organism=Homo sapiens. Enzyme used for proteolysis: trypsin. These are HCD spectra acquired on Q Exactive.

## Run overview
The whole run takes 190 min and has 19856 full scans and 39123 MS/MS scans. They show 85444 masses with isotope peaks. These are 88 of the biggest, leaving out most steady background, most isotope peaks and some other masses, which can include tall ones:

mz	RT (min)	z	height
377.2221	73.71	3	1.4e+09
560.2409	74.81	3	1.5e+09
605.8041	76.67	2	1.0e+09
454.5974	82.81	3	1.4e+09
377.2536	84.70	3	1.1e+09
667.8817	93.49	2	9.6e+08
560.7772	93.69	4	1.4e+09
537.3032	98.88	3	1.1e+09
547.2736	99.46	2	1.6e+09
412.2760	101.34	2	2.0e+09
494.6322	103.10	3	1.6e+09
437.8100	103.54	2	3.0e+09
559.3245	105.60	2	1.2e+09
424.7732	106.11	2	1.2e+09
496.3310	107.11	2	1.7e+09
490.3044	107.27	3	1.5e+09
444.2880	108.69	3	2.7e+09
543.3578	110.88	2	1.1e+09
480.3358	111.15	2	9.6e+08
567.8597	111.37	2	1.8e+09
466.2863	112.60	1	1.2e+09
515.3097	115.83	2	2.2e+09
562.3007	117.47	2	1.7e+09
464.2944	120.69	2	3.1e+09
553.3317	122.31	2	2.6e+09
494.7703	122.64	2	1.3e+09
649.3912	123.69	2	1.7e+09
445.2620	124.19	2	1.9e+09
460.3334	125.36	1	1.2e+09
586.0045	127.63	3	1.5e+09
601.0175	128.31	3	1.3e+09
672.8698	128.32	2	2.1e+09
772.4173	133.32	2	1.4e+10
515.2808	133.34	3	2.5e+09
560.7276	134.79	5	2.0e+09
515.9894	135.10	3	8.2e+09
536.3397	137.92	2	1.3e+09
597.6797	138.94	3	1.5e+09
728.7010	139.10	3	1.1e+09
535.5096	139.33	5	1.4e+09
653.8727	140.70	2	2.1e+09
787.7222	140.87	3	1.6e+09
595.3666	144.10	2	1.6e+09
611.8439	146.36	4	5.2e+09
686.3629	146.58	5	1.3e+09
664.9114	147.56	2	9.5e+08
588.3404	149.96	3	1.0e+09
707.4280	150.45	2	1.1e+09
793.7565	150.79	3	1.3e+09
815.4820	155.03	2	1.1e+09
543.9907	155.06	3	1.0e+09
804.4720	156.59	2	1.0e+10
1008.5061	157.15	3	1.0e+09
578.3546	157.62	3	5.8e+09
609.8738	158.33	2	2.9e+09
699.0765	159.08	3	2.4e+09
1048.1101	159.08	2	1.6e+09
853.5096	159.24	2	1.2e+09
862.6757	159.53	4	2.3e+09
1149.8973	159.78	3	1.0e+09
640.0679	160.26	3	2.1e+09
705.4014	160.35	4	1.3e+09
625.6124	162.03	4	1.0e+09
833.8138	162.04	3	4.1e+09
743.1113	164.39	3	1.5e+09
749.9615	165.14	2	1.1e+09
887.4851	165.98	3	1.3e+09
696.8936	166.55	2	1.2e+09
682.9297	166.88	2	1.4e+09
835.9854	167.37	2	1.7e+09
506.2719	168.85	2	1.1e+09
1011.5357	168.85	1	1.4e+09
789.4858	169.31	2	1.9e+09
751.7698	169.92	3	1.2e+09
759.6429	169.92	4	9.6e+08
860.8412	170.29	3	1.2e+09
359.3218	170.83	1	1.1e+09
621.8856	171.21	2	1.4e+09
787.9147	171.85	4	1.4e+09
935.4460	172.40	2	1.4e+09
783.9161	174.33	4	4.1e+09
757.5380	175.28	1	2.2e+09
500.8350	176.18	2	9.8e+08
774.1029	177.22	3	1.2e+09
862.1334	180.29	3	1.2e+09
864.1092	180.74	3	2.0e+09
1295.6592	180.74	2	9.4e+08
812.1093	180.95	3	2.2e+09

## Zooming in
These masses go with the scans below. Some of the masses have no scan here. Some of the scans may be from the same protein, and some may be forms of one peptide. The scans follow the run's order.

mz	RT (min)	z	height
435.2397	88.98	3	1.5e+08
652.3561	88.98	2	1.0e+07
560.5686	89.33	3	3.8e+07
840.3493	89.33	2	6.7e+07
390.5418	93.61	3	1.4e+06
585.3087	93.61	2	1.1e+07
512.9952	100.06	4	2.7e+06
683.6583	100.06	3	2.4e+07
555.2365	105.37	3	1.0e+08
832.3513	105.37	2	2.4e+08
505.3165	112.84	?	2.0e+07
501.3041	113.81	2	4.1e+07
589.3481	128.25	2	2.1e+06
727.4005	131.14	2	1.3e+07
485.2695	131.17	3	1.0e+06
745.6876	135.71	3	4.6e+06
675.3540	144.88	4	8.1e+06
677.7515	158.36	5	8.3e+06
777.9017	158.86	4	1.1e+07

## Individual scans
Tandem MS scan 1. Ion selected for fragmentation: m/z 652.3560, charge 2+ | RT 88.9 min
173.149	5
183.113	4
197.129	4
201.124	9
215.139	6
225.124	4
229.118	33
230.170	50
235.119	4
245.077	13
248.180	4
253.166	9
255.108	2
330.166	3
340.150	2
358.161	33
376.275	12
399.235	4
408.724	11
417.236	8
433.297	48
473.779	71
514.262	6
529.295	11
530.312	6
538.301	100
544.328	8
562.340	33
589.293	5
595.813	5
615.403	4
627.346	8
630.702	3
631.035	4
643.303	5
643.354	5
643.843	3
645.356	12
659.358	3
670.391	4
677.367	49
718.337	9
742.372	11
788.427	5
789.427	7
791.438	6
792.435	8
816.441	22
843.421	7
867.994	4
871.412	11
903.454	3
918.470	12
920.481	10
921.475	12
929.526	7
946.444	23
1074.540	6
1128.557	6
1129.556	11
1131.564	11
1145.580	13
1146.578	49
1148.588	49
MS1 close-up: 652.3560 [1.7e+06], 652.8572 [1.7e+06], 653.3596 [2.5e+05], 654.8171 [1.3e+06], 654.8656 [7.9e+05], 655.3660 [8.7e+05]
Proposed peptide: LDELRDEGK[TMT6plex] (confidence 99%)
Interpreted peaks: 376.275 = y1, 433.297 = y2, 562.340 = y3, 677.367 = y4, 417.236 = y5++, 473.779 = y6++, 538.301 = y7++, 595.813 = y8++, 229.118 = b2, 358.161 = b3, 627.346 = b5, 742.372 = b6, 871.412 = b7, 544.328 = y3-H2O, 659.358 = y4-H2O, 816.441 = y5-NH3, 408.724 = y5-NH3++, 929.526 = y6-NH3, 529.295 = y7-H2O++, 340.150 = b3-H2O, 201.124 = a2, 330.166 = a3, 843.421 = a7, 643.354 = parent-H2O++, 643.843 = parent-NH3++, 245.077 = DE internal, 399.235 = ELR internal, 514.262 = DELR internal, 230.170 = cleaved tag

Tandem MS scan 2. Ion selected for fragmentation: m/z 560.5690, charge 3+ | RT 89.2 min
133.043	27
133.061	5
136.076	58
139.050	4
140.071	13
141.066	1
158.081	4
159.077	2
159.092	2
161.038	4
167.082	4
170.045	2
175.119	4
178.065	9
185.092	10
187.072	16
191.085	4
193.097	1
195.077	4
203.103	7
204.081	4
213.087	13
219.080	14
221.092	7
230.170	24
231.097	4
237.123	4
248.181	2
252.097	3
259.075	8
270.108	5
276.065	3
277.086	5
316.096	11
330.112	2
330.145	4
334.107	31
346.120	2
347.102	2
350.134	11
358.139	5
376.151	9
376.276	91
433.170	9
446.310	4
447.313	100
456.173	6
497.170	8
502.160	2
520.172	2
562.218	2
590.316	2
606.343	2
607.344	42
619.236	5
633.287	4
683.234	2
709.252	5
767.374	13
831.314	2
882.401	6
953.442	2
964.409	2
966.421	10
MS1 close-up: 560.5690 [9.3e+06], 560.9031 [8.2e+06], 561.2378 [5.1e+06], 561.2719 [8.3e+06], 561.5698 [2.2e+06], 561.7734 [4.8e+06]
Proposed peptide: ETYGEM[Oxidation]ADC[Carbamidomethyl]C[Carbamidomethyl]AK[TMT6plex] (confidence 99%)
Interpreted peaks: 376.276 = y1, 447.313 = y2, 607.344 = y3, 767.374 = y4, 882.401 = y5, 953.442 = y6, 231.097 = b2, 590.316 = y3-NH3, 213.087 = b2-H2O, 376.151 = b3-H2O, 433.170 = b4-H2O, 562.218 = b5-H2O, 709.252 = b6-H2O, 203.103 = a2, 159.077 = GE-CO internal, 187.072 = GE internal, 191.085 = M[Oxidation]A-CO internal, 193.097 = YG-CO internal, 219.080 = M[Oxidation]A internal, 221.092 = YG internal, 259.075 = EM[Oxidation]-H2O internal, 276.065 = DC[Carbamidomethyl] internal, 277.086 = EM[Oxidation] internal, 316.096 = GEM[Oxidation]-H2O internal, 334.107 = GEM[Oxidation] internal, 347.102 = ADC[Carbamidomethyl] internal, 350.134 = YGE internal, 497.170 = YGEM[Oxidation] internal, 133.043 = Imm-C(cam), 136.076 = Imm-Y, 230.170 = cleaved tag

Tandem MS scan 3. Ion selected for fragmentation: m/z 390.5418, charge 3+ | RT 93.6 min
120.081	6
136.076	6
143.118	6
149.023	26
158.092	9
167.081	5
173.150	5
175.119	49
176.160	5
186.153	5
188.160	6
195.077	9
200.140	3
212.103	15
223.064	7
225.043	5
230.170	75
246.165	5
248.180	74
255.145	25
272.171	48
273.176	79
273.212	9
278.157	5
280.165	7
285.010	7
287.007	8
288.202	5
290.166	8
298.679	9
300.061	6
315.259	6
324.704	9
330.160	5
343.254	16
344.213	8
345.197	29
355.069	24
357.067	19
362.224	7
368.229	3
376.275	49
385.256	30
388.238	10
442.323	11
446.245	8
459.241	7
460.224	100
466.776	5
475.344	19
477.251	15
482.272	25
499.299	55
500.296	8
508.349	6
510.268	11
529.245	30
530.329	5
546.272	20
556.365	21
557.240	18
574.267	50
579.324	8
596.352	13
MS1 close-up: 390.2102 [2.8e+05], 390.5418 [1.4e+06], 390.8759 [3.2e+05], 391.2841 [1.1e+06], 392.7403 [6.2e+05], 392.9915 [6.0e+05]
Proposed peptide: [TMT6plex]-DDNPNLPR (confidence 99%)
Interpreted peaks: 175.119 = y1, 272.171 = y2, 385.256 = y3, 499.299 = y4, 596.352 = y5, 298.679 = y5++, 345.197 = b1, 460.224 = b2, 574.267 = b3, 158.092 = y1-NH3, 255.145 = y2-NH3, 368.229 = y3-NH3, 482.272 = y4-NH3, 579.324 = y5-NH3, 290.166 = y5-NH3++, 557.240 = b3-NH3, 546.272 = a3, 212.103 = NP internal, 230.170 = cleaved tag

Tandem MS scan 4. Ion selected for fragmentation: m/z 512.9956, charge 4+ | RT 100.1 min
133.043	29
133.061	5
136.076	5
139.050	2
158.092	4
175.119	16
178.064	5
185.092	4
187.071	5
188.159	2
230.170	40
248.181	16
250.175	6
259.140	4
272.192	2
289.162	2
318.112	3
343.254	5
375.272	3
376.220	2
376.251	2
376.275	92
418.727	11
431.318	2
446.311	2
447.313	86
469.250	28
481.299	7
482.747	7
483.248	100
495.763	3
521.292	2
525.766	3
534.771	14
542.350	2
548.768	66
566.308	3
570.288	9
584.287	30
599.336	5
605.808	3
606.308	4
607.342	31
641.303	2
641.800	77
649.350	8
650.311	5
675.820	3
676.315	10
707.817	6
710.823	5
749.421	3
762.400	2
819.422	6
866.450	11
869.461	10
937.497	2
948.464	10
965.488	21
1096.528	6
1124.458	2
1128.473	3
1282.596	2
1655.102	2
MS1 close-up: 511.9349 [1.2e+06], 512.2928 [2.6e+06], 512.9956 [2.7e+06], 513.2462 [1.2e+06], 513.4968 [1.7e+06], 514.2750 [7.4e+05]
Relative to scan 2, the neutral mass is about 369.27 Da heavier. Recurring here: scan 2's y1, y2 and y3.
Proposed peptide: [TMT6plex]-RETYGEMADC[Carbamidomethyl]C[Carbamidomethyl]AK[TMT6plex] (confidence 99%)
Interpreted peaks: 376.275 = y1, 447.313 = y2, 607.342 = y3, 418.727 = b5++, 965.488 = b6, 483.248 = b6++, 1096.528 = b7, 548.768 = b7++, 584.287 = b8++, 1282.596 = b9, 641.800 = b9++, 599.336 = b3-NH3, 762.400 = b4-NH3, 819.422 = b5-NH3, 948.464 = b6-NH3, 937.497 = a6, 187.071 = GE internal, 318.112 = GEM internal, 133.043 = Imm-C(cam), 136.076 = Imm-Y, 230.170 = cleaved tag

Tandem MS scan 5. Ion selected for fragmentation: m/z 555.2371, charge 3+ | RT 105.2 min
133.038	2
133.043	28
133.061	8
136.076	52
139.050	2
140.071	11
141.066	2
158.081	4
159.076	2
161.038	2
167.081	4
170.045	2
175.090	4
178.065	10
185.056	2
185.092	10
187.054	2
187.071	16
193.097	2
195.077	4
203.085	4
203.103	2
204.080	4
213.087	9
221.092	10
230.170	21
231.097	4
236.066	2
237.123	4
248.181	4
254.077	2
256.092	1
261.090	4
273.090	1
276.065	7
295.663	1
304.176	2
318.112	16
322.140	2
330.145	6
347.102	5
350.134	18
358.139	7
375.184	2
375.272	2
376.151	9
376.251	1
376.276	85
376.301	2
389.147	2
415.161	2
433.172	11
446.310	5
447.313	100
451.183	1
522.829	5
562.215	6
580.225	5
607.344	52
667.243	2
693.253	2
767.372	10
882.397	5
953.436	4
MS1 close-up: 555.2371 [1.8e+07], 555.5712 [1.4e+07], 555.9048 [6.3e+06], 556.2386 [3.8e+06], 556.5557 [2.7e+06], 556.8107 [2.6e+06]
Compared with scan 2, the neutral mass is about 16.00 Da lighter. The peaks in common include scan 2's b2, y1, y2, y3, y4, y5 and y6.
Proposed peptide: ETYGEMADC[Carbamidomethyl]C[Carbamidomethyl]AK[TMT6plex] (confidence 99%)
Interpreted peaks: 376.276 = y1, 447.313 = y2, 607.344 = y3, 304.176 = y3++, 767.372 = y4, 882.397 = y5, 953.436 = y6, 231.097 = b2, 451.183 = b4, 580.225 = b5, 295.663 = y3-NH3++, 213.087 = b2-H2O, 376.151 = b3-H2O, 433.172 = b4-H2O, 562.215 = b5-H2O, 693.253 = b6-H2O, 203.103 = a2, 159.076 = GE-CO internal, 175.090 = MA-CO internal, 187.071 = GE internal, 193.097 = YG-CO internal, 203.085 = MA internal, 221.092 = YG internal, 261.090 = EM internal, 276.065 = DC[Carbamidomethyl] internal, 318.112 = GEM internal, 322.140 = TYG internal, 347.102 = ADC[Carbamidomethyl] internal, 350.134 = YGE internal, 389.147 = GEMA internal, 133.043 = Imm-C(cam), 136.076 = Imm-Y, 230.170 = cleaved tag

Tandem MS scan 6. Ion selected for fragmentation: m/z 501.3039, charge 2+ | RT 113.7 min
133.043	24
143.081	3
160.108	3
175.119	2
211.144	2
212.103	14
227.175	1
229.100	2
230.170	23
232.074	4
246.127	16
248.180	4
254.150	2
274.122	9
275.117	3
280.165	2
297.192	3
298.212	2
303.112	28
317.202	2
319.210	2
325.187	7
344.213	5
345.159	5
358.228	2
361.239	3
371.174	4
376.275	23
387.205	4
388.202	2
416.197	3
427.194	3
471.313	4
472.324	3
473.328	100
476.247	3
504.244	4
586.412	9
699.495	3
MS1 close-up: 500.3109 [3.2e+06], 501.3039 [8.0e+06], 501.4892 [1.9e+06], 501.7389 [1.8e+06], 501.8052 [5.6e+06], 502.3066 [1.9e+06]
Proposed peptide: AAC[Carbamidomethyl]LLPK[TMT6plex] (confidence 95%)
Interpreted peaks: 376.275 = y1, 473.328 = y2, 586.412 = y3, 699.495 = y4, 143.081 = b2, 303.112 = b3, 416.197 = b4, 275.117 = a3, 388.202 = a4, 211.144 = LP internal, 227.175 = LL internal, 232.074 = AC[Carbamidomethyl] internal, 246.127 = C[Carbamidomethyl]L-CO internal, 274.122 = C[Carbamidomethyl]L internal, 345.159 = AC[Carbamidomethyl]L internal, 387.205 = C[Carbamidomethyl]LL internal, 133.043 = Imm-C(cam), 230.170 = cleaved tag

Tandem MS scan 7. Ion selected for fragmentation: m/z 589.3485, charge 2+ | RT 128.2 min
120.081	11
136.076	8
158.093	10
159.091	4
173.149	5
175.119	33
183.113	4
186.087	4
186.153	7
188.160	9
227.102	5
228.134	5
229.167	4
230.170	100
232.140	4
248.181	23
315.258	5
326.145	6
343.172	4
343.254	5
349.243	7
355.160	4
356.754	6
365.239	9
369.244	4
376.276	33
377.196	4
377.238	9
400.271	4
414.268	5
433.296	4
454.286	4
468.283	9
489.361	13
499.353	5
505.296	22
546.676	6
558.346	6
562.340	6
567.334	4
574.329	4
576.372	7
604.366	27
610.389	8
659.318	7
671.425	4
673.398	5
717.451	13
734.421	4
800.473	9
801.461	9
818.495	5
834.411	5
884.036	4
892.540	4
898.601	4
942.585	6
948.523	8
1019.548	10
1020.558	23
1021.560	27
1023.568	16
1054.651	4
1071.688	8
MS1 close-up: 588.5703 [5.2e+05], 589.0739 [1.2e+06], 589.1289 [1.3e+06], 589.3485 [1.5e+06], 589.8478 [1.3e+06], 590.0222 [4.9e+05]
Proposed peptide: [TMT6plex]-FQVITGQR (confidence 99%)
Interpreted peaks: 175.119 = y1, 574.329 = y5, 673.398 = y6, 801.461 = y7, 377.238 = b1, 505.296 = b2, 604.366 = b3, 717.451 = b4, 818.495 = b5, 158.093 = y1-NH3, 343.172 = y3-NH3, 349.243 = a1, 576.372 = a3, 120.081 = Imm-F, 230.170 = cleaved tag

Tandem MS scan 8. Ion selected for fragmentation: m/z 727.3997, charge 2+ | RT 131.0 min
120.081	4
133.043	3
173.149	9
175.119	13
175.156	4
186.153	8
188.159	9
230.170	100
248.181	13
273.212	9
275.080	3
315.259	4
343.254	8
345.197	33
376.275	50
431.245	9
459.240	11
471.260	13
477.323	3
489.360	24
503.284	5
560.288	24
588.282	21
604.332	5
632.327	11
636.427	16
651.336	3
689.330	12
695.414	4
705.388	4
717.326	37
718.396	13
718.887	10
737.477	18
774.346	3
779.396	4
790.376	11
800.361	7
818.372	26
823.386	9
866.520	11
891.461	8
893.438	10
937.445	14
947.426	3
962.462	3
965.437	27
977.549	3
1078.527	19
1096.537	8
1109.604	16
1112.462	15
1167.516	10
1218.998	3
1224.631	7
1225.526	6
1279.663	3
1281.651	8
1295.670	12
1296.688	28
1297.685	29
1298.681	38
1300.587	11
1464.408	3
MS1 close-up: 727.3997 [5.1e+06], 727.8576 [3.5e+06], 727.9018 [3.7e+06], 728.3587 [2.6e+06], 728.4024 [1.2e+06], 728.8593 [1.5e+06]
Proposed peptide: [TMT6plex]-DNEETFLK[TMT6plex] (confidence 99%)
Interpreted peaks: 376.275 = y1, 489.360 = y2, 636.427 = y3, 737.477 = y4, 866.520 = y5, 1109.604 = y7, 345.197 = b1, 459.240 = b2, 588.282 = b3, 717.326 = b4, 818.372 = b5, 965.437 = b6, 1078.527 = b7, 977.549 = y6-H2O, 800.361 = b5-H2O, 947.426 = b6-H2O, 431.245 = a2, 560.288 = a3, 689.330 = a4, 790.376 = a5, 937.445 = a6, 718.396 = parent-H2O++, 718.887 = parent-NH3++, 120.081 = Imm-F, 230.170 = cleaved tag

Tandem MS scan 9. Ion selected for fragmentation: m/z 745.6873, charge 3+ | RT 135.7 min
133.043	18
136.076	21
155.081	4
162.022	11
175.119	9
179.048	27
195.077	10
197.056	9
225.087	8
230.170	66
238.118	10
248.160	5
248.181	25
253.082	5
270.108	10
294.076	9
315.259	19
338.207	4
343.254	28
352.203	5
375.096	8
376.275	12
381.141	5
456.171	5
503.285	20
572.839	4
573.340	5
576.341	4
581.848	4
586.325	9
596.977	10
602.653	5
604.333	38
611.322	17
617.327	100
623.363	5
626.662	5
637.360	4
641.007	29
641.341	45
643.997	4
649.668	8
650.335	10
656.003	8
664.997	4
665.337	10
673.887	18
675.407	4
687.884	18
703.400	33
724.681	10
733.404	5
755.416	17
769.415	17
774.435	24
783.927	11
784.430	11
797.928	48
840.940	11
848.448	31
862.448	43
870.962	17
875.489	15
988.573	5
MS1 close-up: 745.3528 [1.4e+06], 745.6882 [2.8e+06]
Proposed peptide: [TMT6plex]-LC[Carbamidomethyl]TVATLRETYGEM[Oxidation]ADC[Carbamidomethyl] (confidence 90%)
Interpreted peaks: 179.048 = y1, 294.076 = y2, 343.254 = b1, 503.285 = b2, 604.333 = b3, 703.400 = b4, 774.435 = b5, 875.489 = b6, 988.573 = b7, 572.839 = b8++, 637.360 = b9++, 687.884 = b10++, 769.415 = b11++, 797.928 = b12++, 862.448 = b13++, 586.325 = b3-H2O, 315.259 = a1, 576.341 = a3, 675.407 = a4, 133.043 = Imm-C(cam), 136.076 = Imm-Y, 230.170 = cleaved tag, 573.340 = b8++ 13C

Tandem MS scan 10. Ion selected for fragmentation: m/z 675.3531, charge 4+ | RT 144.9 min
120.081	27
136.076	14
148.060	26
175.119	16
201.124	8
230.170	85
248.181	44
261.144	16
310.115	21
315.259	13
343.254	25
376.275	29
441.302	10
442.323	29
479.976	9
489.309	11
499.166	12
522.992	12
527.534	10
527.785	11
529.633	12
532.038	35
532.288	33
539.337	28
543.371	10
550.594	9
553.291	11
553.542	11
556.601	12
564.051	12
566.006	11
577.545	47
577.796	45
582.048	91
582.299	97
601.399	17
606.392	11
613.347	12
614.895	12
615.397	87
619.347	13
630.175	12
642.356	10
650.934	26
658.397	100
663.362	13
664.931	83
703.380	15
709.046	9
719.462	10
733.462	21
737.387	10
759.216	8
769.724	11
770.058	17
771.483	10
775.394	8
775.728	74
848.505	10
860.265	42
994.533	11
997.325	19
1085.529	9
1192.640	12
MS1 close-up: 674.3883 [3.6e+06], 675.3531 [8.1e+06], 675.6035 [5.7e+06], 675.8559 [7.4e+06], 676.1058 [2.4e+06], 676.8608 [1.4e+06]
Proposed peptide: [TMT6plex]-LVTDLTK[TMT6plex]VHTEC[Carbamidomethyl]C[Carbamidomethyl]HGDLLE (confidence 99%)
Interpreted peaks: 148.060 = y1, 261.144 = y2, 343.254 = b1, 442.323 = b2, 543.371 = b3, 658.397 = b4, 771.483 = b5, 615.397 = b7++, 664.931 = b8++, 733.462 = b9++, 489.309 = b9+++, 522.992 = b10+++, 848.505 = b11++, 566.006 = b11+++, 619.347 = b12+++, 737.387 = b15+++, 775.728 = b16+++, 606.392 = b7-H2O++, 315.259 = a1, 310.115 = HGD internal, 230.170 = cleaved tag

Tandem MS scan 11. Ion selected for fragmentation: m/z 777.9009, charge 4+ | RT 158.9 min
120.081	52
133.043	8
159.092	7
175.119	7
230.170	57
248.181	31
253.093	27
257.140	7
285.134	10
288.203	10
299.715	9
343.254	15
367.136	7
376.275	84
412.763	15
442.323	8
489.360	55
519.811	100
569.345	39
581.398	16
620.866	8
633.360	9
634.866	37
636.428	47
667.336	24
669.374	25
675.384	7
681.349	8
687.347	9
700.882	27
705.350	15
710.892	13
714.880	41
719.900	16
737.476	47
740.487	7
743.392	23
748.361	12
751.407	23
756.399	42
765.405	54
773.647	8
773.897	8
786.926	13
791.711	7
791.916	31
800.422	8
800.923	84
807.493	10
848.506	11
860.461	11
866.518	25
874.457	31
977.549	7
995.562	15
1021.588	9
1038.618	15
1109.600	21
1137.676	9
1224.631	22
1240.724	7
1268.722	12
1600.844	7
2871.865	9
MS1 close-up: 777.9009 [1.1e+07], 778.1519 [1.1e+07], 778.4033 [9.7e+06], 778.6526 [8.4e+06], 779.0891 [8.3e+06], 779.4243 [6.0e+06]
Relative to scan 8, the neutral mass is about 1654.79 Da heavier. Recurring here: scan 8's y1, y2, y3, y4, y5 and y7.
Proposed peptide: [TMT6plex]-LVRPEVDVMC[Carbamidomethyl]TAFHDNEETFLK[TMT6plex] (confidence 99%)
Interpreted peaks: 376.275 = y1, 489.360 = y2, 636.428 = y3, 737.476 = y4, 866.518 = y5, 995.562 = y6, 1109.600 = y7, 1224.631 = y8, 681.349 = y9++, 343.254 = b1, 442.323 = b2, 299.715 = b3++, 412.763 = b5++, 1038.618 = b7, 519.811 = b7++, 1137.676 = b8, 569.345 = b8++, 1268.722 = b9, 634.866 = b9++, 714.880 = b10++, 765.405 = b11++, 1600.844 = b12, 800.923 = b12++, 874.457 = b13++, 667.336 = b15+++, 705.350 = b16+++, 748.361 = b17+++, 848.506 = y5-H2O, 977.549 = y6-H2O, 581.398 = b3-NH3, 807.493 = b5-NH3, 1021.588 = b7-NH3, 756.399 = b11-H2O++, 791.916 = b12-H2O++, 1240.724 = a9, 773.647 = parent-NH3++++, 253.093 = HD internal, 257.140 = FH-CO internal, 285.134 = FH internal, 367.136 = HDN internal, 120.081 = Imm-F, 133.043 = Imm-C(cam), 230.170 = cleaved tag, 773.897 = parent-NH3++++ 13C

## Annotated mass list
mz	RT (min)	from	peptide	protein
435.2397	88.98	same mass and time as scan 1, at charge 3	LDELRDEGK[TMT6plex]	ALB
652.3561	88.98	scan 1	LDELRDEGK[TMT6plex]	ALB
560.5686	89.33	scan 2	ETYGEM[Oxidation]ADC[Carbamidomethyl]C[Carbamidomethyl]AK[TMT6plex]	ALB
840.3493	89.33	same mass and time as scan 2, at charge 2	ETYGEM[Oxidation]ADC[Carbamidomethyl]C[Carbamidomethyl]AK[TMT6plex]	ALB
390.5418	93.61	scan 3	[TMT6plex]-DDNPNLPR	ALB
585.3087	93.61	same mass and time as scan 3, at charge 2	[TMT6plex]-DDNPNLPR	ALB
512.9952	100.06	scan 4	[TMT6plex]-RETYGEMADC[Carbamidomethyl]C[Carbamidomethyl]AK[TMT6plex]	ALB
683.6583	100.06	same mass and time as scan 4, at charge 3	[TMT6plex]-RETYGEMADC[Carbamidomethyl]C[Carbamidomethyl]AK[TMT6plex]	ALB
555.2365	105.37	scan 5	ETYGEMADC[Carbamidomethyl]C[Carbamidomethyl]AK[TMT6plex]	ALB
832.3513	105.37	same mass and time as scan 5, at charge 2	ETYGEMADC[Carbamidomethyl]C[Carbamidomethyl]AK[TMT6plex]	ALB
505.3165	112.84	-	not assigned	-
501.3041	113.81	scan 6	AAC[Carbamidomethyl]LLPK[TMT6plex]	ALB
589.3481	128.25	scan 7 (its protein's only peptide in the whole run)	[TMT6plex]-FQVITGQR	ARAP3 (rests on one peptide)
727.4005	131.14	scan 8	[TMT6plex]-DNEETFLK[TMT6plex]	ALB
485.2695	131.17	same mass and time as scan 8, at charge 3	[TMT6plex]-DNEETFLK[TMT6plex]	ALB
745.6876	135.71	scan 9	[TMT6plex]-LC[Carbamidomethyl]TVATLRETYGEM[Oxidation]ADC[Carbamidomethyl]	ALB
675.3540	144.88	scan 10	[TMT6plex]-LVTDLTK[TMT6plex]VHTEC[Carbamidomethyl]C[Carbamidomethyl]HGDLLE	ALB
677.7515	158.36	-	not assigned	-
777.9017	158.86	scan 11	[TMT6plex]-LVRPEVDVMC[Carbamidomethyl]TAFHDNEETFLK[TMT6plex]	ALB

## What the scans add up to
- Scans 1, 2, 3, 4, 5, 6, 8, 9, 10 and 11: 9 peptides of Albumin (ALB, P02768). These scans cover residues 98-117, 131-160, 199-214 and 258-276 of its 609 residues.